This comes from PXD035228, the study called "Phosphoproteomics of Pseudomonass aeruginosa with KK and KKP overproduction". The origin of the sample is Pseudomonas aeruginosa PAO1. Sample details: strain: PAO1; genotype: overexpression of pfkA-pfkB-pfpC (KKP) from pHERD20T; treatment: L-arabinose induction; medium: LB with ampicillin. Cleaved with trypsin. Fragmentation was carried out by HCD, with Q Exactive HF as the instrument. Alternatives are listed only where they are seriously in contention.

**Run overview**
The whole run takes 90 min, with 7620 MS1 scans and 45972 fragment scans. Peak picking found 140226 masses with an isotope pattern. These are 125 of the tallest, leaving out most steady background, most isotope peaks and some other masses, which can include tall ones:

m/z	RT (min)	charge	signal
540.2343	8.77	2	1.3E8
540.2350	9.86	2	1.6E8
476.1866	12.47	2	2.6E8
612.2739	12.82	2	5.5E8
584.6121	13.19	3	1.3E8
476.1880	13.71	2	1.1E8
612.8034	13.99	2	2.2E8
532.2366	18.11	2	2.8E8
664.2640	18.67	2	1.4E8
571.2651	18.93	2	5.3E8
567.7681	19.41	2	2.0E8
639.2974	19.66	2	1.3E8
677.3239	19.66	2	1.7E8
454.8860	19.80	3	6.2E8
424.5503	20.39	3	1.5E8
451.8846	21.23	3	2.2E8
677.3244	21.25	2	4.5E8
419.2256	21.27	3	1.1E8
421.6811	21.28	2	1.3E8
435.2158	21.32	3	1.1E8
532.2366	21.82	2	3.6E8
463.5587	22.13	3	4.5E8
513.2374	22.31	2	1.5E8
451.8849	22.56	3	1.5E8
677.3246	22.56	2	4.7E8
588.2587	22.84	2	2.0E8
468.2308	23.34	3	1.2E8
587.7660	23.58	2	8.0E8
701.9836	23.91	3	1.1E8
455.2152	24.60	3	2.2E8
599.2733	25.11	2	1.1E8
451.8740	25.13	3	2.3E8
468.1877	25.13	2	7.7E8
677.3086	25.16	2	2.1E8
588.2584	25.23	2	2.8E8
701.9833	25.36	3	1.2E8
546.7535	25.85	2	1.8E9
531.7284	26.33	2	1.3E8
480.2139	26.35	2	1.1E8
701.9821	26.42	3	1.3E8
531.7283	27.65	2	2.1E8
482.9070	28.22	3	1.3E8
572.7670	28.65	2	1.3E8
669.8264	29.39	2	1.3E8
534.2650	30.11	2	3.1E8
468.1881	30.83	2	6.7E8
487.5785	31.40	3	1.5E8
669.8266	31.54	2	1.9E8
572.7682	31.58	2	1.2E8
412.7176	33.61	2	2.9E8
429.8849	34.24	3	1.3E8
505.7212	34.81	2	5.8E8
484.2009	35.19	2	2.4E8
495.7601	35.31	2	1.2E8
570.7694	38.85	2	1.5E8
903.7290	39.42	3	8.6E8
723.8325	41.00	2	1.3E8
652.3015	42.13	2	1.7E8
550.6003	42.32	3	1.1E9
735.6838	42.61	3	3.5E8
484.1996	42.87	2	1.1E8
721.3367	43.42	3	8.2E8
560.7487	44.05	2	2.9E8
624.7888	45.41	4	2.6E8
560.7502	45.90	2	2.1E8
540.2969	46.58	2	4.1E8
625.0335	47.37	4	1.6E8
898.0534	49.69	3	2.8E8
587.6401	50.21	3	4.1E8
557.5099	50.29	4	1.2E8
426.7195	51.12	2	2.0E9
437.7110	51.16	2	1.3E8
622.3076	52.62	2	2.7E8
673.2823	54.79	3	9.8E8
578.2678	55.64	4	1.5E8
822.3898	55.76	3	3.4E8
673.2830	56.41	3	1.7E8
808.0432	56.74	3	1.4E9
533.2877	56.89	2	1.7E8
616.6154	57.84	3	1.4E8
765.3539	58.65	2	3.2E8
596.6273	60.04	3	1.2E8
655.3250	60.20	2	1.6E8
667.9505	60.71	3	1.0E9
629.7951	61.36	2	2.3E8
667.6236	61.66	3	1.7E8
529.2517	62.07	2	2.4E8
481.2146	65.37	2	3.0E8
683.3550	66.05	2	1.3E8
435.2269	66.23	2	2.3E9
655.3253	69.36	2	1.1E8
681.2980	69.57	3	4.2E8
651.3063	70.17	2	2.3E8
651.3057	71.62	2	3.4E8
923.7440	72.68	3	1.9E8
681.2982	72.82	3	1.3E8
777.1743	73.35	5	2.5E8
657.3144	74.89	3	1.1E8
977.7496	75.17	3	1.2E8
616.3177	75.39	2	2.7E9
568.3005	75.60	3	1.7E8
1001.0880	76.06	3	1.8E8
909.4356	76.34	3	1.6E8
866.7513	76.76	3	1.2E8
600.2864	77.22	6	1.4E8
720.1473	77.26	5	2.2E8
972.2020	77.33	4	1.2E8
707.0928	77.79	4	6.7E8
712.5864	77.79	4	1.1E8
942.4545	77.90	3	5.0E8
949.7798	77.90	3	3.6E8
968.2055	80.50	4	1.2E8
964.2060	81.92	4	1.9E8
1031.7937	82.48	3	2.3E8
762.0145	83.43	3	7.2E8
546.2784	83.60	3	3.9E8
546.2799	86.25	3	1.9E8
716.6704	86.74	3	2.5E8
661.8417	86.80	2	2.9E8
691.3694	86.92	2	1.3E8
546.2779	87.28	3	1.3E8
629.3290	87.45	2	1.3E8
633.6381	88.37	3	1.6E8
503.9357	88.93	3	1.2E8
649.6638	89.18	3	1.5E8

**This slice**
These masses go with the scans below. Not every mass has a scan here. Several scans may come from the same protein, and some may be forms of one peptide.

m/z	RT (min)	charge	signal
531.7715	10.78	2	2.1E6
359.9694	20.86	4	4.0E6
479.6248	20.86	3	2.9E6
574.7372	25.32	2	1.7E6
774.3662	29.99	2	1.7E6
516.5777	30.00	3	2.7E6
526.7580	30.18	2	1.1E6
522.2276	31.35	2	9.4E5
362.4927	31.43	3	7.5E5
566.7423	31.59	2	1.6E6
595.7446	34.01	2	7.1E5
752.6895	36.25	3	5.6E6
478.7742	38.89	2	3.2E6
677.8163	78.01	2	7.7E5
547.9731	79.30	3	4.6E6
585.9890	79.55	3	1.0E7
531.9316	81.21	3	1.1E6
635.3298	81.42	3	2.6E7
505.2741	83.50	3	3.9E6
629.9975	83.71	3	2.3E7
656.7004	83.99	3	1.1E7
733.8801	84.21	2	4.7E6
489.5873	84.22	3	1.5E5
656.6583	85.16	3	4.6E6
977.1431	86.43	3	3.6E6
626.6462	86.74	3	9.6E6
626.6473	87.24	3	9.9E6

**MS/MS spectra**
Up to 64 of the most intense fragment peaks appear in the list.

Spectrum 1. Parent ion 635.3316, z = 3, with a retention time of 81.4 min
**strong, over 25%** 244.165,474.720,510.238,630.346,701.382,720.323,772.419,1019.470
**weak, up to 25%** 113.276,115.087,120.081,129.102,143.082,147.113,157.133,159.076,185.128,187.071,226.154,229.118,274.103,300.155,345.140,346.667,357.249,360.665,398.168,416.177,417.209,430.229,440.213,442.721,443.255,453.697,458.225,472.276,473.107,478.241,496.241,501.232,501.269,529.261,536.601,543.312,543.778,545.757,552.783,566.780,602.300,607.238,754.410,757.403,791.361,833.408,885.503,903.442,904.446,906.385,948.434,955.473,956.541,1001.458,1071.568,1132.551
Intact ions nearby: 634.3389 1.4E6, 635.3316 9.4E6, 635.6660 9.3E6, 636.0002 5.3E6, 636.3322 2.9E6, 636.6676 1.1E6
Annotation:
- 115.087: internal-AA-28
- 129.102: y1-18
- 143.082: internal-AA
- 147.113: y1
- 157.133: internal-AI-28
- 159.076: internal-AS
- 185.128: internal-AI
- 187.071: internal-DA
- 226.154: y2-18
- 229.118: internal-ID
- 244.165: y2
- 274.103: internal-SAD
- 300.155: internal-IDA
- 345.140: internal-ASAD
- 357.249: y3
- 360.665: b6(2+)
- 417.209: b7(2+)
- 443.255: y9(2+)
- 472.276: y4
- 474.720: b8(2+)
- 501.232: b9-18(2+)
- 510.238: b9(2+)
- 543.312: y5
- 566.780: b10(2+)
- 602.300: b11(2+)
- 607.238: b5
- 630.346: y6
- 701.382: y7
- 720.323: b6
- 754.410: y8-18
- 757.403: y15(2+)
- 772.419: y8
- 833.408: b7
- 885.503: y9
- 948.434: b8
- 955.473: b9-64
- 956.541: y10
- 1001.458: b9-18
- 1019.470: b9
- 1071.568: y11
- 1132.551: b10
Assignment: M[+15.9949]N[+0.9840]KSELIDAIAASADIPK
Confidence: 98%
Other contenders: nothing close

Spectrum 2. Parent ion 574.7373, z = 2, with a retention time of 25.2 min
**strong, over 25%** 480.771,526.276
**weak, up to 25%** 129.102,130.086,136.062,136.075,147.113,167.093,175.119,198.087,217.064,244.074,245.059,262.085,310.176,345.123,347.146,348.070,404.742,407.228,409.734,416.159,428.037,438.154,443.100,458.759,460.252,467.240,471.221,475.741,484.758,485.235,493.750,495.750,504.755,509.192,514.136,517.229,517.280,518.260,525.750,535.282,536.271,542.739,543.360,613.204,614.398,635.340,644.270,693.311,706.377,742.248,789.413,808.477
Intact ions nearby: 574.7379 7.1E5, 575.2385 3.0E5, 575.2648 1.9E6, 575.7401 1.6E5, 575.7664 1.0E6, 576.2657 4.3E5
Annotation:
- 129.102: y1-18
- 130.086: y1-17
- 136.075: immonium Y
- 147.113: y1
- 198.087: b2-64
- 244.074: b2-18
- 245.059: b2-17
- 262.085: b2
- 310.176: y2
- 345.123: b3-98
- 407.228: y3
- 416.159: b4-98
- 443.100: b3
- 514.136: b4
- 518.260: y4-18
- 525.750: precursor-98(2+)
- 536.271: y4
- 542.739: precursor-64(2+)
- 613.204: b5
- 635.340: y5
- 644.270: b6-98
- 706.377: y6
- 742.248: b6
- 789.413: y7-98
Assignment: M[+15.9949]NT[+79.9663]AVEPYK
Confidence: 99%
Other contenders: nothing close

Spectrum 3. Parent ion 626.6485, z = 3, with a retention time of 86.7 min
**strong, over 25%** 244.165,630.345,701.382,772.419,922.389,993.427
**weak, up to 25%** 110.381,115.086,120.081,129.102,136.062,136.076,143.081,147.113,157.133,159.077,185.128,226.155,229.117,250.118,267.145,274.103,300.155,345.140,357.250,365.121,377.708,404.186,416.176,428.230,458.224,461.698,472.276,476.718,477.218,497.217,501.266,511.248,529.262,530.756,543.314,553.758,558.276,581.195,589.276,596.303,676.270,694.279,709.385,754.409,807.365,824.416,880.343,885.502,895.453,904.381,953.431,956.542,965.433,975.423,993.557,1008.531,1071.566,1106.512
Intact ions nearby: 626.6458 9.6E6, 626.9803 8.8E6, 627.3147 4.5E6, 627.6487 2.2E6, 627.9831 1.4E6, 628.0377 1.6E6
Against scan 1, the neutral mass is about 26.05 Da lighter. Recurring here: that scan's y4, y5, y6, y7, y8, y9, y10 and y11. Shifted by that mass, divided by the ion's charge: scan 1's b5 to 581.195 (b4 here), b6 to 694.279 (b5 here), b7 to 807.365 (b6 here), b7(2+) to 404.186 (b6(2+) here), b8 to 922.389 (b7 here).
Annotation:
- 129.102: y1-18
- 143.081: b2(2+)
- 147.113: y1
- 157.133: internal-AI-28
- 159.077: internal-AS
- 185.128: internal-AI
- 226.155: y2-18
- 229.117: internal-ID
- 244.165: y2
- 267.145: b2-18
- 274.103: internal-SAD
- 300.155: internal-IDA
- 345.140: internal-ASAD
- 357.250: y3
- 377.708: y8-18(2+)
- 404.186: b6(2+)
- 461.698: b7(2+)
- 472.276: y4
- 497.217: b8(2+)
- 543.314: y5
- 553.758: b9(2+)
- 581.195: b4
- 589.276: b10(2+)
- 596.303: b5-98
- 630.345: y6
- 676.270: b5-18
- 694.279: b5
- 701.382: y7
- 709.385: b6-98
- 754.409: y8-18
- 772.419: y8
- 807.365: b6
- 824.416: b7-98
- 885.502: y9
- 895.453: b8-98
- 904.381: b7-18
- 922.389: b7
- 956.542: y10
- 965.433: a8
- 975.423: b8-18
- 993.427: b8
- 1008.531: b9-98
- 1071.566: y11
- 1106.512: b9
Assignment: [+42.0106]-NKS[+79.9663]ELIDAIAASADIPK
Confidence: 99%
Other contenders: nothing close

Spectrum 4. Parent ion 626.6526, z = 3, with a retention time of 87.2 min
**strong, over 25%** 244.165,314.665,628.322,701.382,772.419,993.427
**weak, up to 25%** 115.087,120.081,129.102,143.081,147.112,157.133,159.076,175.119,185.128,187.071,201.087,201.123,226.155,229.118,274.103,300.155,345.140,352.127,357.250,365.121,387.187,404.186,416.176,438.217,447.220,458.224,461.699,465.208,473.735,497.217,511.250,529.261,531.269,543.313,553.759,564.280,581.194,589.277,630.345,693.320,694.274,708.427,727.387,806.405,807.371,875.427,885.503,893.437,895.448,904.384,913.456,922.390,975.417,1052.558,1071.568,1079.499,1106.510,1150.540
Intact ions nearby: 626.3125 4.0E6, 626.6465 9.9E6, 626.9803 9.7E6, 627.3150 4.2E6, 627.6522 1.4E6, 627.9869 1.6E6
Same precursor as scan 3. Recurring here: that scan's y2, y3, y5, y6, y7, y8, y9 and y11.
Annotation:
- 129.102: y1-18
- 143.081: b2(2+)
- 147.112: y1
- 157.133: internal-AI-28
- 159.076: internal-AS
- 185.128: internal-AI
- 187.071: internal-DA
- 201.123: internal-ID-28
- 226.155: y2-18
- 229.118: internal-ID
- 244.165: y2
- 274.103: internal-SAD
- 300.155: internal-IDA
- 345.140: internal-ASAD
- 357.250: y3
- 387.187: internal-SADI
- 404.186: b6(2+)
- 461.699: b7(2+)
- 497.217: b8(2+)
- 543.313: y5
- 553.759: b9(2+)
- 581.194: b4
- 589.277: b10(2+)
- 630.345: y6
- 694.274: b5
- 701.382: y7
- 772.419: y8
- 807.371: b6
- 885.503: y9
- 895.448: b8-98
- 904.384: b7-18
- 922.390: b7
- 975.417: b8-18
- 993.427: b8
- 1071.568: y11
- 1106.510: b9
Assignment: [+42.0106]-NKS[+79.9663]ELIDAIAASADIPK
Confidence: 90%
Other contenders: nothing close

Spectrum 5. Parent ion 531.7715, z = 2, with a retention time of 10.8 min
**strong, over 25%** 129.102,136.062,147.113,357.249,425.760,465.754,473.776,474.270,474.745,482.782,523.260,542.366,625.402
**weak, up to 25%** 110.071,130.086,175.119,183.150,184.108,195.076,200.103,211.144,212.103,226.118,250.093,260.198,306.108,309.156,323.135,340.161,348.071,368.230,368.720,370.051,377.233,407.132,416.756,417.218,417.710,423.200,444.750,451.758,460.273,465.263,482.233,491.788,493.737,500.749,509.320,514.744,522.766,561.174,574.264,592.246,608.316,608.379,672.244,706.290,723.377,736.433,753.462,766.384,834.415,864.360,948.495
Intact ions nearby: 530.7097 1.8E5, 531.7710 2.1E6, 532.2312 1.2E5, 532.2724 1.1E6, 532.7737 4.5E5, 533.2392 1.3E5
Annotation:
- 129.102: y1-18
- 130.086: y1-17
- 147.113: y1
- 183.150: internal-PI-28
- 184.108: a2
- 195.076: b2-17
- 211.144: internal-PI
- 212.103: b2
- 226.118: internal-PQ
- 260.198: y2
- 323.135: b3-17
- 340.161: b3
- 357.249: y3
- 377.233: y7-98(2+)
- 407.132: internal-PQT[+79.9663]
- 417.218: y7-18(2+)
- 417.710: y7-17(2+)
- 423.200: b4-98
- 425.760: y8-98(2+)
- 474.745: y8(2+)
- 482.782: precursor-98(2+)
- 522.766: precursor-18(2+)
- 523.260: precursor-17(2+)
- 542.366: y5
- 561.174: b5-17
- 592.246: internal-PQT[+79.9663]GK
- 608.316: b6-98
- 625.402: y6-98
- 706.290: b6
- 723.377: y6
- 753.462: y7-98
- 834.415: y7-17
- 948.495: y8
Assignment: NPQT[+79.9663]GKPIK
Confidence: 99%
Other contenders: nothing close

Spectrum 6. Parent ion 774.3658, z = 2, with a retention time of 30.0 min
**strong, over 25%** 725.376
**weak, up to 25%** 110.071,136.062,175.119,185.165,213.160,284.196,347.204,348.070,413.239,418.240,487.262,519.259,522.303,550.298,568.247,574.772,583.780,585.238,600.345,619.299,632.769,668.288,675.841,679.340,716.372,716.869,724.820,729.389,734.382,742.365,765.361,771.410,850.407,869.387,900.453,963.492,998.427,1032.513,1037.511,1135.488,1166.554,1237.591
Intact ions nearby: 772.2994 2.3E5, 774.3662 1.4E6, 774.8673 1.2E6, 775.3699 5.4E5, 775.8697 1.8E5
Annotation:
- 110.071: immonium H
- 175.119: y1
- 185.165: a2
- 213.160: b2
- 284.196: b3
- 347.204: y3
- 413.239: b4
- 418.240: y4
- 487.262: y5-98
- 519.259: y10-98(2+)
- 522.303: a5
- 550.298: b5
- 568.247: y10(2+)
- 583.780: y11-98(2+)
- 585.238: y5
- 600.345: y6-98
- 619.299: y12-98(2+)
- 632.769: y11(2+)
- 668.288: y12(2+)
- 675.841: y13-98(2+)
- 679.340: b6
- 725.376: precursor-98(2+)
- 765.361: precursor-18(2+)
- 771.410: y8-98
- 850.407: b8
- 869.387: y8
- 900.453: y9-98
- 963.492: b9
- 998.427: y9
- 1032.513: b10-98
- 1037.511: y10-98
- 1135.488: y10
- 1166.554: y11-98
- 1237.591: y12-98
Assignment: VLAEHEGNIS[+79.9663]ATAR
Confidence: 99%
Other contenders: nothing close

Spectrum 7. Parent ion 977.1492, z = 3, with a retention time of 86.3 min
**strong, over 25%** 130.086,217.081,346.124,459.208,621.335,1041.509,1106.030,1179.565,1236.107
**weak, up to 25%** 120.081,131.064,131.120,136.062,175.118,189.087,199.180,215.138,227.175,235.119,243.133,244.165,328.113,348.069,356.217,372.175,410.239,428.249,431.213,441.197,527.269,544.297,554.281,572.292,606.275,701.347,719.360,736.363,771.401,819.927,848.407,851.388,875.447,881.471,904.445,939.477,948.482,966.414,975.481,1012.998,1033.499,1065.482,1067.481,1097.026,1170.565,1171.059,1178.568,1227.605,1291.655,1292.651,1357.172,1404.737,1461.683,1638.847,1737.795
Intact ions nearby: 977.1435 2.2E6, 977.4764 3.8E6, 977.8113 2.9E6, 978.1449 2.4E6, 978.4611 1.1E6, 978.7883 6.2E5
Annotation:
- 120.081: immonium F
- 175.118: y1
- 189.087: a2
- 199.180: internal-LL-28
- 215.138: internal-EL-28
- 217.081: b2
- 227.175: internal-LL
- 235.119: internal-PH
- 243.133: internal-EL
- 328.113: b3-18
- 346.124: b3
- 356.217: internal-ELL
- 372.175: internal-EEL
- 431.213: a4
- 441.197: b4-18
- 459.208: b4
- 544.297: a5
- 554.281: b5-18
- 572.292: b5
- 621.335: y5
- 701.347: b6-18
- 719.360: b6
- 736.363: y6
- 771.401: y13(2+)
- 819.927: y14(2+)
- 848.407: b7
- 851.388: y7
- 875.447: y15-17(2+)
- 939.477: y16-18(2+)
- 948.482: y16(2+)
- 966.414: y8
- 1012.998: y17(2+)
- 1041.509: y18(2+)
- 1065.482: y9
- 1097.026: y19-18(2+)
- 1106.030: y19(2+)
- 1170.565: y20-18(2+)
- 1171.059: y20-17(2+)
- 1178.568: y10
- 1179.565: y20(2+)
- 1236.107: y21(2+)
- 1291.655: y11
- 1292.651: y22(2+)
- 1357.172: y23(2+)
- 1404.737: y12
- 1638.847: y14
Assignment: SEELLFEGEEQPHLLLVDDDPTFTR
Confidence: 99%
Other contenders: nothing close

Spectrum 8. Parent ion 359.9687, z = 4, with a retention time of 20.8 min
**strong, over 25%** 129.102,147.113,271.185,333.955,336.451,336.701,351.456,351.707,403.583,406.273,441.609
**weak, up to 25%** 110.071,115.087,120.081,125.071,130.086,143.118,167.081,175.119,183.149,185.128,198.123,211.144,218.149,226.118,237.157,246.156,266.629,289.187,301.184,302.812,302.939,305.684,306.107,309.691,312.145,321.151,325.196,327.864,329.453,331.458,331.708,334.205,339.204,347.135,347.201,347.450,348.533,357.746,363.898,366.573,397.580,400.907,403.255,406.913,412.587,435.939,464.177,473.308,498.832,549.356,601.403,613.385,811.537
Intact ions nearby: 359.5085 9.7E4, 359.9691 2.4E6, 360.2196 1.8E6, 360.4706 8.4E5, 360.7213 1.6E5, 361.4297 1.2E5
Annotation:
- 129.102: y1-18
- 130.086: y1-17
- 147.113: y1
- 218.149: y2
- 237.157: y5(2+)
- 271.185: y8(3+)
- 289.187: y3
- 331.458: y13(4+)
- 331.708: y13(4+) 13C
- 357.746: y7(2+)
- 366.573: y11(3+)
- 406.273: y8(2+)
- 441.609: y13(3+)
- 473.308: y5
- 498.832: y10(2+)
- 549.356: y11(2+)
- 601.403: y6
- 613.385: y12(2+)
- 811.537: y8
Assignment: NPQTGKPIKIAAAK
Confidence: 99%
Other contenders: nothing close

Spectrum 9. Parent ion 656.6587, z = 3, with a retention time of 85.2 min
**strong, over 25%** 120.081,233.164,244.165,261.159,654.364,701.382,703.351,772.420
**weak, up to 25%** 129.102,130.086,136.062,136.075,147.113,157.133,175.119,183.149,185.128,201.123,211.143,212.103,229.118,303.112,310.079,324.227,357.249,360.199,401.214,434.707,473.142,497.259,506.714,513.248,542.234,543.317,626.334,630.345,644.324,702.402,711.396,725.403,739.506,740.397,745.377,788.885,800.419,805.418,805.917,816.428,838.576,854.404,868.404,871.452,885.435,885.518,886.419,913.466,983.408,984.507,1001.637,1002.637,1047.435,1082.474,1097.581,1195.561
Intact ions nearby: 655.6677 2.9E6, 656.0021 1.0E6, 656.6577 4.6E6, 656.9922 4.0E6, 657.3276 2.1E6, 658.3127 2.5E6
Annotation:
- 129.102: y1-18
- 130.086: y1-17
- 147.113: y1
- 244.165: y2
- 357.249: y3
- 543.317: y5
- 630.345: y6
- 701.382: y7
- 772.420: y8
- 788.885: y15-17(2+)
Assignment: MNKS[+79.9663]ELIDAIAASADIPK selected as M+1
Confidence: 85%
Other contenders: nothing close

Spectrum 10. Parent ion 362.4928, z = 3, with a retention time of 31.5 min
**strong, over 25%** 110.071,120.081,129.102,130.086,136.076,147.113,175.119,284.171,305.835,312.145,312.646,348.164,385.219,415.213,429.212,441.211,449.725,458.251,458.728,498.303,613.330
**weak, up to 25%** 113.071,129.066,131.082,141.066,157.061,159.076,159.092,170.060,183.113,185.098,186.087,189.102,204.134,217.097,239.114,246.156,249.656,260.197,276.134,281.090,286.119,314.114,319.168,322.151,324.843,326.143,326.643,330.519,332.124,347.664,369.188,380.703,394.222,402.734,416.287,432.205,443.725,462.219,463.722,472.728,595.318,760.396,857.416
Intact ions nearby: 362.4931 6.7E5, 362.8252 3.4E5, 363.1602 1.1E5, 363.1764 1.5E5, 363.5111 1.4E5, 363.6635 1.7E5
Annotation:
- 110.071: immonium H
- 120.081: immonium F
- 129.102: y1-18
- 130.086: y1-17
- 131.082: a2
- 141.066: b2-18
- 147.113: y1
- 159.076: b2
- 239.114: internal-TH
- 249.656: y4(2+)
- 284.171: y2
- 380.703: y6(2+)
- 385.219: y3
- 415.213: y7-98(2+)
- 458.728: y8-98(2+)
- 498.303: y4
- 595.318: y5-18
- 613.330: y5
- 760.396: y6
Assignment: ASS[+79.9663]FDLTHK
Confidence: 95%
Other contenders: AS[+79.9663]SFDLTHK 5%
The doubt is over which residue is modified.

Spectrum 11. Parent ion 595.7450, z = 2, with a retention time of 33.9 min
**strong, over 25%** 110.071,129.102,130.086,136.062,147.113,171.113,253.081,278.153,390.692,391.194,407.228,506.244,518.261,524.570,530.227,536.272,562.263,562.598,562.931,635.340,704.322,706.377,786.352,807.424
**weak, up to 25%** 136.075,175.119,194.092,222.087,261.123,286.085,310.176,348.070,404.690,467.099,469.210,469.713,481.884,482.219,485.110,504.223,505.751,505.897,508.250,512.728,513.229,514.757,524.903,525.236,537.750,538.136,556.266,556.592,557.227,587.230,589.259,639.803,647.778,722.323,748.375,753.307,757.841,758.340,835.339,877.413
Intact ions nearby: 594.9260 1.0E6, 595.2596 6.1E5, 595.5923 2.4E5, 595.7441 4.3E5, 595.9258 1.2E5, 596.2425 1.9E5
Compared with scan 2, the neutral mass is about 42.02 Da heavier. Shared peaks include scan 2's y1, y2, y3, y4, y5 and y6. Moved by the same mass: scan 2's b3 to 485.110.
Annotation:
- 129.102: y1-18
- 130.086: y1-17
- 136.075: immonium Y
- 147.113: y1
- 286.085: b2-18
- 310.176: y2
- 407.228: y3
- 467.099: b3-18
- 485.110: b3
- 518.261: y4-18
- 536.272: y4
- 538.136: b4-18
- 587.230: precursor-17(2+)
- 635.340: y5
- 706.377: y6
Assignment: [+42.0106]-M[+15.9949]NT[+79.9663]AVEPYK
Confidence: 99%
Other contenders: nothing close

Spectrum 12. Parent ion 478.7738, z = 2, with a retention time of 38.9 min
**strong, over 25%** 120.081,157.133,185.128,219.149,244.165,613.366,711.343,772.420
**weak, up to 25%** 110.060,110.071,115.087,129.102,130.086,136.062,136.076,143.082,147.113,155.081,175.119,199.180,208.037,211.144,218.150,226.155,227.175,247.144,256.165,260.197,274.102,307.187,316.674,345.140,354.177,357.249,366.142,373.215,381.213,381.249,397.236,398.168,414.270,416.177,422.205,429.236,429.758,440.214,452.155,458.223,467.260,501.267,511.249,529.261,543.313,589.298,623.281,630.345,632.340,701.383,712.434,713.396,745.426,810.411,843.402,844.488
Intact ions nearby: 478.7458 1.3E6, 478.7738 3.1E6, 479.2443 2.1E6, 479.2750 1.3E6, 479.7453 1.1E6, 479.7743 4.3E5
Compared with scan 3, this peptide measures about 921.39 Da lighter. The peaks in common include scan 3's y1, y2, y3, y5, y6, y7 and y8. Shifted by that mass: that scan's b9 to 185.128 (b2 here).
Annotation:
- 115.087: internal-AA-28
- 129.102: y1-18
- 130.086: y1-17
- 143.082: internal-AA
- 147.113: y1
- 157.133: a2
- 185.128: b2
- 211.144: internal-IP
- 226.155: y2-18
- 244.165: y2
- 256.165: b3
- 274.102: internal-SAD
- 345.140: internal-ASAD
- 357.249: y3
- 467.260: b6-18
- 543.313: y5
- 630.345: y6
- 701.383: y7
- 772.420: y8
Assignment: AIAASADIPK
Confidence: 99%
Other contenders: nothing close

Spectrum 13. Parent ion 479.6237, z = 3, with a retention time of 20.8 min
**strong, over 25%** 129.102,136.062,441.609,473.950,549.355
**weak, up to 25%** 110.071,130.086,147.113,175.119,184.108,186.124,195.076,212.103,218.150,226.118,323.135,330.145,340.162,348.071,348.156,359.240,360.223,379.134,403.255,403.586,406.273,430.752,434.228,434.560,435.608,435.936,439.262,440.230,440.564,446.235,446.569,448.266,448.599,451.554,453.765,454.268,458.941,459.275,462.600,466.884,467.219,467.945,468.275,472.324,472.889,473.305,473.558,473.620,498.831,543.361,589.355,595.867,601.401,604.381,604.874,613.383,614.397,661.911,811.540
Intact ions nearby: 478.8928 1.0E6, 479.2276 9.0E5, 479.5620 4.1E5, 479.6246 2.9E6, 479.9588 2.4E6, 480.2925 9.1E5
The same neutral mass as scan 8, at another charge and at about the same time. The peaks in common include that scan's y5, y6, y8, y8(2+), y10(2+), y11(2+), y12(2+) and y13(3+).
Annotation:
- 129.102: y1-18
- 130.086: y1-17
- 147.113: y1
- 184.108: a2
- 195.076: b2-17
- 212.103: b2
- 218.150: y2
- 323.135: b3-17
- 340.162: b3
- 360.223: y4
- 406.273: y8(2+)
- 441.609: y13(3+)
- 473.305: y5
- 473.620: precursor-18(3+)
- 473.950: precursor-17(3+)
- 498.831: y10(2+)
- 549.355: y11(2+)
- 601.401: y6
- 604.381: y12-18(2+)
- 604.874: y12-17(2+)
- 613.383: y12(2+)
- 661.911: y13(2+)
- 811.540: y8
Assignment: NPQTGKPIKIAAAK
Confidence: 99%
Other contenders: nothing close

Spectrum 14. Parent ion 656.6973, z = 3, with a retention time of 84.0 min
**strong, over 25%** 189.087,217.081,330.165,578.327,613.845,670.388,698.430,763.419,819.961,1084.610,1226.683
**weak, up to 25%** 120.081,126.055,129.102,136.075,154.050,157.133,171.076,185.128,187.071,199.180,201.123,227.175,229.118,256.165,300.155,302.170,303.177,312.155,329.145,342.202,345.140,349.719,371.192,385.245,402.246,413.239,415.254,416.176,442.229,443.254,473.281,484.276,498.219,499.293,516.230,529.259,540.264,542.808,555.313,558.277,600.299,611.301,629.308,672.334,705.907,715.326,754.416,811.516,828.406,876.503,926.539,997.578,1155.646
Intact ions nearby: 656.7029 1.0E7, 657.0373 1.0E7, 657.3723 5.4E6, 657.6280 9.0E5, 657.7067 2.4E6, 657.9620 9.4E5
Annotation:
- 157.133: internal-AI-28
- 185.128: internal-AI
- 187.071: internal-DA
- 189.087: a2
- 199.180: internal-LI-28
- 201.123: internal-ID-28
- 217.081: b2
- 227.175: internal-LI
- 229.118: internal-ID
- 256.165: internal-AIA
- 300.155: internal-IDA
- 302.170: a3
- 303.177: y3
- 312.155: b3-18
- 330.165: b3
- 342.202: internal-LID
- 345.140: internal-ASAD
- 349.719: y7(2+)
- 371.192: internal-DAIA
- 402.246: y4
- 413.239: internal-LIDA
- 415.254: a4
- 443.254: b4
- 473.281: y5
- 499.293: y10(2+)
- 540.264: b5-18
- 542.808: y11(2+)
- 558.277: b5
- 578.327: y12(2+)
- 611.301: b6-18
- 613.845: y13(2+)
- 629.308: b6
- 670.388: y14(2+)
- 698.430: y7
- 705.907: y15(2+)
- 754.416: y16-18(2+)
- 763.419: y16(2+)
- 811.516: y8
- 819.961: y17(2+)
- 876.503: y18(2+)
- 926.539: y9
- 997.578: y10
- 1084.610: y11
- 1155.646: y12
- 1226.683: y13
Assignment: SELIDAIAASADIPKAVAGR
Confidence: 99%
Other contenders: nothing close

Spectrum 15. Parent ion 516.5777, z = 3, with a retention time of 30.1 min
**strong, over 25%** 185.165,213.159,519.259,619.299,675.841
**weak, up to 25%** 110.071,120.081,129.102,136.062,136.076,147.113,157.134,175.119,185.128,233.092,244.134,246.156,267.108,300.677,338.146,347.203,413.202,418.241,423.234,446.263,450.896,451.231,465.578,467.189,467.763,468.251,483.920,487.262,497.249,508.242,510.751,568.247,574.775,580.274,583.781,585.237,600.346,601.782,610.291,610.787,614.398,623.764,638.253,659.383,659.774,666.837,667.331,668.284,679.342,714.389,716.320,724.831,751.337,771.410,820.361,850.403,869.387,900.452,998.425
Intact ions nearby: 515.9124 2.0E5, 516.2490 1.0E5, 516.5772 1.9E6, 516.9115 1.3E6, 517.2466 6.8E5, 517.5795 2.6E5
Same neutral mass as scan 6, in a different charge state and at about the same time. The peaks in common include scan 6's y1, y3, y4, y5, y8, y9, y10(2+) and y12(2+).
Annotation:
- 110.071: immonium H
- 157.134: internal-LA-28
- 175.119: y1
- 185.128: internal-LA
- 185.165: a2
- 213.159: b2
- 244.134: y5-98(2+)
- 246.156: y2
- 267.108: internal-EH
- 300.677: y6-98(2+)
- 338.146: internal-AEH
- 347.203: y3
- 418.241: y4
- 451.231: internal-LAEH
- 467.189: internal-AEHE
- 483.920: precursor-98(3+)
- 487.262: y5-98
- 519.259: y10-98(2+)
- 568.247: y10(2+)
- 583.781: y11-98(2+)
- 585.237: y5
- 600.346: y6-98
- 619.299: y12-98(2+)
- 623.764: y11-18(2+)
- 659.774: y12-17(2+)
- 668.284: y12(2+)
- 675.841: y13-98(2+)
- 679.342: b6
- 714.389: y7-98
- 716.320: y13-17(2+)
- 724.831: y13(2+)
- 771.410: y8-98
- 850.403: b8
- 869.387: y8
- 900.452: y9-98
- 998.425: y9
Assignment: VLAEHEGNIS[+79.9663]ATAR
Confidence: 99%
Other contenders: nothing close

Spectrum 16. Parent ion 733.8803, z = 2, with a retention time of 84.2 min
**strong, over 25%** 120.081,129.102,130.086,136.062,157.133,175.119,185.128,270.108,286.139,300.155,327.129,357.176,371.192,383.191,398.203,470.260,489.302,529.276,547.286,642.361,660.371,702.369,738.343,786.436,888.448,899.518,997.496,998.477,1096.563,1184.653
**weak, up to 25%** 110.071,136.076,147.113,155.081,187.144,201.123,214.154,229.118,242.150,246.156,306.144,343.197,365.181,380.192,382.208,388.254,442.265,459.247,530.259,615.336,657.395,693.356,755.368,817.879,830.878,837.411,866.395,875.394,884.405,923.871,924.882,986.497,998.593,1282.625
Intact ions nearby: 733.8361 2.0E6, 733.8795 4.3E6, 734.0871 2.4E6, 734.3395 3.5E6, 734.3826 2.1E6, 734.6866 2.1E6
Annotation:
- 129.102: y1-18
- 130.086: y1-17
- 147.113: y1
- 157.133: a2
- 185.128: b2
- 201.123: internal-VT
- 229.118: internal-LD
- 242.150: internal-GAL
- 286.139: internal-DAV
- 300.155: b3
- 343.197: a4
- 371.192: b4
- 388.254: y4
- 442.265: a5
- 470.260: b5
- 489.302: y5
- 657.395: y7-98
- 738.343: y7-17
- 755.368: y7
- 786.436: y8-98
- 866.395: y8-18
- 884.405: y8
- 899.518: y9-98
- 997.496: y9
- 998.593: y10-98
- 1096.563: y10
- 1184.653: y12-98
- 1282.625: y12
Assignment: ALDAVIES[+79.9663]VTGALK
Confidence: 95%
Other contenders: ALDAVIESVT[+79.9663]GALK 5%
The doubt is over which residue is modified.

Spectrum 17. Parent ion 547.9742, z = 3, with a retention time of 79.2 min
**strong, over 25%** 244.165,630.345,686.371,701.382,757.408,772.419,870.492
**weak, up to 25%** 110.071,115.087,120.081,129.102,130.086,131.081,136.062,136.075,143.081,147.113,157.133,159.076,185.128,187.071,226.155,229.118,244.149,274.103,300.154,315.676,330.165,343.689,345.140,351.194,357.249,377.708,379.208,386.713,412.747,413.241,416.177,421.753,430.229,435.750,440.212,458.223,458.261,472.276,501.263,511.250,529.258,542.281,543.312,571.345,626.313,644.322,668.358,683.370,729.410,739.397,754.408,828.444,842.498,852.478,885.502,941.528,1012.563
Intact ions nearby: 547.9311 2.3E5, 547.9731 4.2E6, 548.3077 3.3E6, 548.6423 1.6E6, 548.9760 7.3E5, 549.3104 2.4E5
Relative to scan 12, this peptide measures about 685.37 Da heavier. Recurring here: scan 12's y1, y2, y3, y5, y6, y7 and y8. Shifted by that mass: that scan's b2 to 870.492 (b8 here), b3 to 941.528 (b9 here).
Annotation:
- 115.087: internal-AA-28
- 129.102: y1-18
- 130.086: y1-17
- 131.081: internal-AS-28
- 143.081: internal-AA
- 147.113: y1
- 157.133: internal-AI-28
- 159.076: internal-AS
- 185.128: internal-AI
- 187.071: internal-DA
- 226.155: y2-18
- 229.118: internal-ID
- 244.165: y2
- 274.103: internal-SAD
- 300.154: internal-IDA
- 315.676: y6(2+)
- 330.165: internal-SEL
- 343.689: b6(2+)
- 345.140: internal-ASAD
- 351.194: y7(2+)
- 357.249: y3
- 377.708: y8-18(2+)
- 379.208: b7(2+)
- 386.713: y8(2+)
- 413.241: internal-LIDA
- 435.750: b8(2+)
- 458.261: b4
- 472.276: y4
- 543.312: y5
- 571.345: b5
- 630.345: y6
- 668.358: b6-18
- 683.370: y7-18
- 686.371: b6
- 701.382: y7
- 729.410: a7
- 739.397: b7-18
- 754.408: y8-18
- 757.408: b7
- 772.419: y8
- 842.498: a8
- 852.478: b8-18
- 870.492: b8
- 885.502: y9
- 941.528: b9
- 1012.563: b10
Assignment: KSELIDAIAASADIPK
Confidence: 99%
Other contenders: nothing close

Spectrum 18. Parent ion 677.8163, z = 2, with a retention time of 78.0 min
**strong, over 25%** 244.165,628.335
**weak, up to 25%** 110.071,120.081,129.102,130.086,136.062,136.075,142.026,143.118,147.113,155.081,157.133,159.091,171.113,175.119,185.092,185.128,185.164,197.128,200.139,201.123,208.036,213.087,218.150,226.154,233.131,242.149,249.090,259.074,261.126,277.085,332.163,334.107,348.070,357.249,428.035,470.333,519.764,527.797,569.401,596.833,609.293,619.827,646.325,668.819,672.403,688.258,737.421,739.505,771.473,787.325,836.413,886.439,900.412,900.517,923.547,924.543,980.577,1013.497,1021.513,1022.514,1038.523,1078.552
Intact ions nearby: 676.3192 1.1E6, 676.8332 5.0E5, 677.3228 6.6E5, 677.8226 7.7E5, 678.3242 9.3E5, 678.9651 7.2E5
Annotation:
- 129.102: y1-18
- 130.086: y1-17
- 147.113: y1
- 213.087: b2-64
- 226.154: y2-18
- 244.165: y2
- 249.090: a2
- 259.074: b2-18
- 277.085: b2
- 334.107: b3
- 357.249: y3
- 470.333: y4
- 569.401: y5
- 668.819: precursor-18(2+)
- 688.258: b7-98
- 739.505: y7
- 787.325: b8-98
- 900.412: b9-98
- 923.547: y9-98
- 924.543: y9-98 13C
- 980.577: y10-98
- 1013.497: b10-98
- 1078.552: y10
Assignment: M[+15.9949]EGDS[+79.9663]GLVLLPK
Confidence: 99%
Other contenders: nothing close

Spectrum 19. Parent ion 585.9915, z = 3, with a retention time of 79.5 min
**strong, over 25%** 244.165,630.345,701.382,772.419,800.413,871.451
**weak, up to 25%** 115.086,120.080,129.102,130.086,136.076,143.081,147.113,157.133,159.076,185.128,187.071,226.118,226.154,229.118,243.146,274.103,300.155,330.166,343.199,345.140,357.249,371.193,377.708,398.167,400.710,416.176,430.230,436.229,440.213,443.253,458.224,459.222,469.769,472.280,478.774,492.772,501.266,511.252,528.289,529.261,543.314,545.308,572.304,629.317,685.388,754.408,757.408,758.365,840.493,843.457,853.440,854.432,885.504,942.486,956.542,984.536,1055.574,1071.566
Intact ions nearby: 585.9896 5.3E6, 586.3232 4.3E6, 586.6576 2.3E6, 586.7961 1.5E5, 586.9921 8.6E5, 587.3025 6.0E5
Relative to scan 17, the neutral mass is about 114.05 Da heavier. Recurring here: scan 17's y2, y3, y4, y5, y6, y7, y8 and y9. Shifted by that mass, divided by the ion's charge: that scan's b4 to 572.304 (b5 here), b5 to 685.388 (b6 here), b6 to 800.413 (b7 here), b6(2+) to 400.710 (b7(2+) here), b7 to 871.451 (b8 here).
Annotation:
- 115.086: internal-AA-28
- 129.102: y1-18
- 130.086: y1-17
- 143.081: internal-AA
- 147.113: y1
- 157.133: internal-AI-28
- 159.076: internal-AS
- 185.128: internal-AI
- 187.071: internal-DA
- 226.118: b2-17
- 226.154: y2-18
- 229.118: internal-ID
- 243.146: b2
- 244.165: y2
- 274.103: internal-SAD
- 300.155: internal-IDA
- 330.166: internal-SEL
- 343.199: b6(2+)
- 345.140: internal-ASAD
- 357.249: y3
- 371.193: internal-DAIA
- 377.708: y8-18(2+)
- 400.710: b7(2+)
- 436.229: b8(2+)
- 443.253: y9(2+)
- 459.222: b4
- 469.769: y10-18(2+)
- 472.280: y4
- 478.774: y10(2+)
- 492.772: b9(2+)
- 528.289: b10(2+)
- 543.314: y5
- 572.304: b5
- 630.345: y6
- 685.388: b6
- 701.382: y7
- 754.408: y8-18
- 757.408: y15(2+)
- 772.419: y8
- 800.413: b7
- 843.457: a8
- 853.440: b8-18
- 854.432: b8-17
- 871.451: b8
- 885.504: y9
- 956.542: y10
- 984.536: b9
- 1055.574: b10
- 1071.566: y11
Assignment: NKSELIDAIAASADIPK
Confidence: 99%
Other contenders: nothing close

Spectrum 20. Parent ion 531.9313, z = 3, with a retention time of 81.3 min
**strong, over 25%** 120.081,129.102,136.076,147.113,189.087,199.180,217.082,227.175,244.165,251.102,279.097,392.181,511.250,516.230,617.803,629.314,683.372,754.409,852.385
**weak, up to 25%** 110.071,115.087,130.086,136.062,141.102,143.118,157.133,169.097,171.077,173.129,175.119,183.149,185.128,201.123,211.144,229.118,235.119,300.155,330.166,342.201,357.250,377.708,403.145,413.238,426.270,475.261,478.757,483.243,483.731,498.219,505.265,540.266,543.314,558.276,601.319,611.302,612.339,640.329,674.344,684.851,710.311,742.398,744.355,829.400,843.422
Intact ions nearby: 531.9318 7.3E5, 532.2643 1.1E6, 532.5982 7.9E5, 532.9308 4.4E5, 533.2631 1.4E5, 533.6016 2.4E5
Compared with scan 17, the neutral mass is about 48.13 Da lighter. Recurring here: scan 17's y1, y2, y3 and y5.
Annotation:
- 129.102: y1-18
- 130.086: y1-17
- 147.113: y1
- 189.087: a2
- 217.082: b2
- 244.165: y2
- 300.155: internal-IDA
- 330.166: b3
- 342.201: internal-LID
- 357.250: y3
- 377.708: y8-98(2+)
- 413.238: internal-LIDA
- 483.243: y9(2+)
- 540.266: b5-18
- 543.314: y5
- 558.276: b5
- 601.319: a6
- 611.302: b6-18
- 612.339: y6-98
- 629.314: b6
- 683.372: y7-98
- 710.311: y6
- 742.398: b7
- 754.409: y8-98
- 852.385: y8
Assignment: SELIDAIAAS[+79.9663]ADIPK
Confidence: 99%
Other contenders: nothing close

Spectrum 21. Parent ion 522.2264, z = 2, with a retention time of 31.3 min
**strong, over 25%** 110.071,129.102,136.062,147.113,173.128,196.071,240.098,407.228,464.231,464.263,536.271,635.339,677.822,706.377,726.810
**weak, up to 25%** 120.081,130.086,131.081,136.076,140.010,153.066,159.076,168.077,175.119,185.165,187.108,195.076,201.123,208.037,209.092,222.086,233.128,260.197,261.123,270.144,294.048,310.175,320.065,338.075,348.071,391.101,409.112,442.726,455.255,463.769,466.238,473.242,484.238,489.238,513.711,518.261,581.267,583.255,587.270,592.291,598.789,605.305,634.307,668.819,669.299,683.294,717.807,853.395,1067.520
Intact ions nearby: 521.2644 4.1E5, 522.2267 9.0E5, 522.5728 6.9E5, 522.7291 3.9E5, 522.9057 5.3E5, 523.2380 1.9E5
Against scan 11, the neutral mass is about 147.04 Da lighter. Shared peaks include that scan's y1, y2, y3, y4, y5 and y6. Moved by the same mass: that scan's b3 to 338.075 (b2 here).
Annotation:
- 129.102: y1-18
- 130.086: y1-17
- 136.076: immonium Y
- 147.113: y1
- 240.098: b2-98
- 310.175: y2
- 320.065: b2-18
- 338.075: b2
- 391.101: b3-18
- 407.228: y3
- 409.112: b3
- 513.711: precursor-17(2+)
- 518.261: y4-18
- 536.271: y4
- 635.339: y5
- 706.377: y6
Assignment: [+42.0106]-NT[+79.9663]AVEPYK
Confidence: 95%
Other contenders: nothing close

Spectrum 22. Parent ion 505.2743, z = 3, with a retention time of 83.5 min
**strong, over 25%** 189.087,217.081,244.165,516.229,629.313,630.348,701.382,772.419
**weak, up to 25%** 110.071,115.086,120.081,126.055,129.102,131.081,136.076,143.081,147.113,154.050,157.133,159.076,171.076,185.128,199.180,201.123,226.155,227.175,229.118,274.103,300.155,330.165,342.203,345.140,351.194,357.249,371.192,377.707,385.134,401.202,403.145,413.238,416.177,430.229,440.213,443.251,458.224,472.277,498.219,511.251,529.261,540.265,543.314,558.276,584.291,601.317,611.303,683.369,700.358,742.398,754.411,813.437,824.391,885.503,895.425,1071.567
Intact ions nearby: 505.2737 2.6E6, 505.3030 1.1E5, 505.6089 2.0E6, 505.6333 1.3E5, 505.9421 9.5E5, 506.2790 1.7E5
Compared with scan 20, this peptide measures about 79.97 Da lighter. The peaks in common include scan 20's b3, b5, b6, b7, y1, y2, y3 and y5. Shifted by that mass: that scan's y6 to 630.348, y8 to 772.419.
Annotation:
- 115.086: internal-AA-28
- 129.102: y1-18
- 131.081: internal-AS-28
- 143.081: internal-AA
- 147.113: y1
- 157.133: internal-AI-28
- 159.076: internal-AS
- 185.128: internal-AI
- 189.087: a2
- 199.180: internal-LI-28
- 201.123: internal-ID-28
- 217.081: b2
- 226.155: y2-18
- 227.175: internal-LI
- 229.118: internal-ID
- 244.165: y2
- 274.103: internal-SAD
- 300.155: internal-IDA
- 330.165: b3
- 342.203: internal-LID
- 345.140: internal-ASAD
- 351.194: y7(2+)
- 357.249: y3
- 371.192: internal-DAIA
- 377.707: y8-18(2+)
- 413.238: internal-LIDA
- 443.251: b4
- 472.277: y4
- 540.265: b5-18
- 543.314: y5
- 558.276: b5
- 601.317: a6
- 611.303: b6-18
- 629.313: b6
- 630.348: y6
- 683.369: y7-18
- 701.382: y7
- 742.398: b7
- 754.411: y8-18
- 772.419: y8
- 813.437: b8
- 885.503: y9
- 1071.567: y11
Assignment: SELIDAIAASADIPK
Confidence: 99%
Other contenders: nothing close

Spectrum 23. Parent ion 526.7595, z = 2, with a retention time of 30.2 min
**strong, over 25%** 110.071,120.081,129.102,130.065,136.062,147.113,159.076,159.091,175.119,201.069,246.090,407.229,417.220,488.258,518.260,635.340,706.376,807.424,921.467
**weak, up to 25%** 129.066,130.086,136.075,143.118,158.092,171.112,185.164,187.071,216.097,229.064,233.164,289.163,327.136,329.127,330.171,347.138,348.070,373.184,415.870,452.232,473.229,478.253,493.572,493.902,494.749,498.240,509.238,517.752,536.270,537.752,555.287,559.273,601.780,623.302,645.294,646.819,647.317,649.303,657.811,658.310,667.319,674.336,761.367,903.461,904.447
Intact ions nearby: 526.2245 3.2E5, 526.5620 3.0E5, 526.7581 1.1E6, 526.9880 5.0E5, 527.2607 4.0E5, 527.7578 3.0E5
Compared with scan 2, the neutral mass is about 95.96 Da lighter. The peaks in common include that scan's y1, y3, y4, y5 and y6. Shifted by that mass: scan 2's b3 to 347.138.
Annotation:
- 129.102: y1-18
- 130.086: y1-17
- 136.075: immonium Y
- 147.113: y1
- 229.064: b2-17
- 246.090: b2
- 329.127: b3-18
- 347.138: b3
- 407.229: y3
- 452.232: y8-18(2+)
- 517.752: precursor-18(2+)
- 518.260: y4-18
- 536.270: y4
- 635.340: y5
- 706.376: y6
- 807.424: y7
- 903.461: y8-18
- 904.447: y8-17
- 921.467: y8
Assignment: MNTAVEPYK
Confidence: 99%
Other contenders: nothing close

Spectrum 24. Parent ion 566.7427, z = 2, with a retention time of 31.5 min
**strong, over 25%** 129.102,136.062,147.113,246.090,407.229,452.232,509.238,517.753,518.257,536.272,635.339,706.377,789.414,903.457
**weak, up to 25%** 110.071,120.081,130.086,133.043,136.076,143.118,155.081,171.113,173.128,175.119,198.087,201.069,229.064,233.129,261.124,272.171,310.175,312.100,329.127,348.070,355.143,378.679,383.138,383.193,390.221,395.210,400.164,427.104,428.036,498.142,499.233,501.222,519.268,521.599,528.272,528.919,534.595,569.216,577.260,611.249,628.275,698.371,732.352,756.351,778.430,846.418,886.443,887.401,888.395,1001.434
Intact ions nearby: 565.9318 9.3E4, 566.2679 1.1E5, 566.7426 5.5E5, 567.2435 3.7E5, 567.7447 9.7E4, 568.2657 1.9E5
Compared with scan 2, the neutral mass is about 15.99 Da lighter. Shared peaks include scan 2's y1, y2, y3, y4, y5 and y6. Moved by the same mass: that scan's b2 to 246.090, b3 to 427.104, b4 to 498.142.
Annotation:
- 129.102: y1-18
- 130.086: y1-17
- 136.076: immonium Y
- 143.118: internal-AV-28
- 147.113: y1
- 171.113: internal-AV
- 229.064: b2-17
- 233.129: internal-PY-28
- 246.090: b2
- 261.124: internal-PY
- 310.175: y2
- 329.127: b3-98
- 395.210: y7-98(2+)
- 400.164: b4-98
- 407.229: y3
- 427.104: b3
- 452.232: y8-98(2+)
- 498.142: b4
- 499.233: b5-98
- 501.222: y8(2+)
- 517.753: precursor-98(2+)
- 518.257: y4-18
- 536.272: y4
- 628.275: b6-98
- 635.339: y5
- 706.377: y6
- 789.414: y7-98
- 888.395: b8-98
- 903.457: y8-98
- 1001.434: y8
Assignment: MNT[+79.9663]AVEPYK
Confidence: 99%
Other contenders: nothing close

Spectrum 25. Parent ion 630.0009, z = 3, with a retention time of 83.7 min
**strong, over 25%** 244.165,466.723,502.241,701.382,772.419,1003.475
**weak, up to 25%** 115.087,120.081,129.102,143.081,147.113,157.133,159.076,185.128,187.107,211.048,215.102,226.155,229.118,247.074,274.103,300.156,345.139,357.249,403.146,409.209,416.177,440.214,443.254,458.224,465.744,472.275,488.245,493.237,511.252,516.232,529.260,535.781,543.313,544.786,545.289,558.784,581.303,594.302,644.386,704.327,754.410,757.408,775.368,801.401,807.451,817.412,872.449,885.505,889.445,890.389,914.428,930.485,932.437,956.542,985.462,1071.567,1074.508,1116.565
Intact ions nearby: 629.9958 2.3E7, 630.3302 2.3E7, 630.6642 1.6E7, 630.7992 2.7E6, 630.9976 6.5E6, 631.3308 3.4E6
Relative to scan 1, this peptide measures about 15.99 Da lighter. The peaks in common include scan 1's y5, y7, y8, y9, y9(2+), y10, y11 and y15(2+). Moved by the same mass, divided by the ion's charge: scan 1's b6 to 704.327, b7 to 817.412, b7(2+) to 409.209, b8 to 932.437, b8(2+) to 466.723.
Annotation:
- 115.087: internal-AA-28
- 129.102: y1-18
- 143.081: internal-AA
- 147.113: y1
- 157.133: internal-AI-28
- 159.076: internal-AS
- 185.128: internal-AI
- 226.155: y2-18
- 229.118: internal-ID
- 244.165: y2
- 247.074: b2
- 274.103: internal-SAD
- 300.156: internal-IDA
- 345.139: internal-ASAD
- 357.249: y3
- 409.209: b7(2+)
- 443.254: y9(2+)
- 466.723: b8(2+)
- 472.275: y4
- 493.237: b9-18(2+)
- 502.241: b9(2+)
- 543.313: y5
- 558.784: b10(2+)
- 594.302: b11(2+)
- 701.382: y7
- 704.327: b6
- 754.410: y8-18
- 757.408: y15(2+)
- 772.419: y8
- 817.412: b7
- 885.505: y9
- 914.428: b8-18
- 932.437: b8
- 956.542: y10
- 985.462: b9-18
- 1003.475: b9
- 1071.567: y11
- 1116.565: b10
Assignment: MN[+0.9840]KSELIDAIAASADIPK
Confidence: 98%
Other contenders: nothing close

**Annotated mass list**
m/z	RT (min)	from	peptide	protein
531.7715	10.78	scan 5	NPQT[+79.9663]GKPIK	hupB
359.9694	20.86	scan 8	NPQTGKPIKIAAAK	hupB
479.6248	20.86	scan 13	NPQTGKPIKIAAAK	hupB
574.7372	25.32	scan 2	M[+15.9949]NT[+79.9663]AVEPYK	Probable enoyl-CoA hydratase/isomerase (Q9I5I4)
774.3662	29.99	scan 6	VLAEHEGNIS[+79.9663]ATAR	roxR
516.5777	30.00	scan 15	VLAEHEGNIS[+79.9663]ATAR	roxR
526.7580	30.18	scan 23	MNTAVEPYK	Probable enoyl-CoA hydratase/isomerase (Q9I5I4)
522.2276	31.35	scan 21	[+42.0106]-NT[+79.9663]AVEPYK	Probable enoyl-CoA hydratase/isomerase (Q9I5I4)
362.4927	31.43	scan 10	ASS[+79.9663]FDLTHK (site uncertain)	Probable enoyl-CoA hydratase/isomerase (Q9I5I4)
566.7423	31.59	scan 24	MNT[+79.9663]AVEPYK	Probable enoyl-CoA hydratase/isomerase (Q9I5I4)
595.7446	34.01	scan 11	[+42.0106]-M[+15.9949]NT[+79.9663]AVEPYK	Probable enoyl-CoA hydratase/isomerase (Q9I5I4)
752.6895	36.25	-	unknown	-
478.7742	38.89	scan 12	AIAASADIPK	hupB
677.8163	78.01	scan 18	M[+15.9949]EGDS[+79.9663]GLVLLPK	roxR
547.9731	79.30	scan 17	KSELIDAIAASADIPK	hupB
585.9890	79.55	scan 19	NKSELIDAIAASADIPK	hupB
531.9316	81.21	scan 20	SELIDAIAAS[+79.9663]ADIPK	hupB
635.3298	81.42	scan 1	M[+15.9949]N[+0.9840]KSELIDAIAASADIPK	hupB
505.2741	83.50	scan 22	SELIDAIAASADIPK	hupB
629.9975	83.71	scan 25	MN[+0.9840]KSELIDAIAASADIPK	hupB
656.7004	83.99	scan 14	SELIDAIAASADIPKAVAGR	hupB
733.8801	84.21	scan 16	ALDAVIES[+79.9663]VTGALK (site uncertain)	hupB
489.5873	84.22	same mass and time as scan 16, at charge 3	ALDAVIES[+79.9663]VTGALK (site uncertain)	hupB
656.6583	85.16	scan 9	MNKS[+79.9663]ELIDAIAASADIPK selected as M+1	hupB
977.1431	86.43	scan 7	SEELLFEGEEQPHLLLVDDDPTFTR	roxR
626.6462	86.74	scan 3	[+42.0106]-NKS[+79.9663]ELIDAIAASADIPK	hupB
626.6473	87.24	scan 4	[+42.0106]-NKS[+79.9663]ELIDAIAASADIPK	hupB

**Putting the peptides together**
- Scans 1, 3, 4, 5, 8, 9, 12, 13, 14, 16, 17, 19, 20, 22 and 25: 9 peptides of DNA-binding protein HU-beta (hupB, P05384). These scans cover residues 1-37 and 62-75 of its 90 residues.
- Scans 2, 10, 11, 21, 23 and 24: 3 peptides of Probable enoyl-CoA hydratase/isomerase (PA0745, Q9I5I4). These scans cover residues 1-18 of its 272 residues.
- Scans 6, 7, 15 and 18: 3 peptides of RoxR (roxR, Q9HVS8). These scans cover residues 2-26, 66-77 and 153-166 of its 186 residues.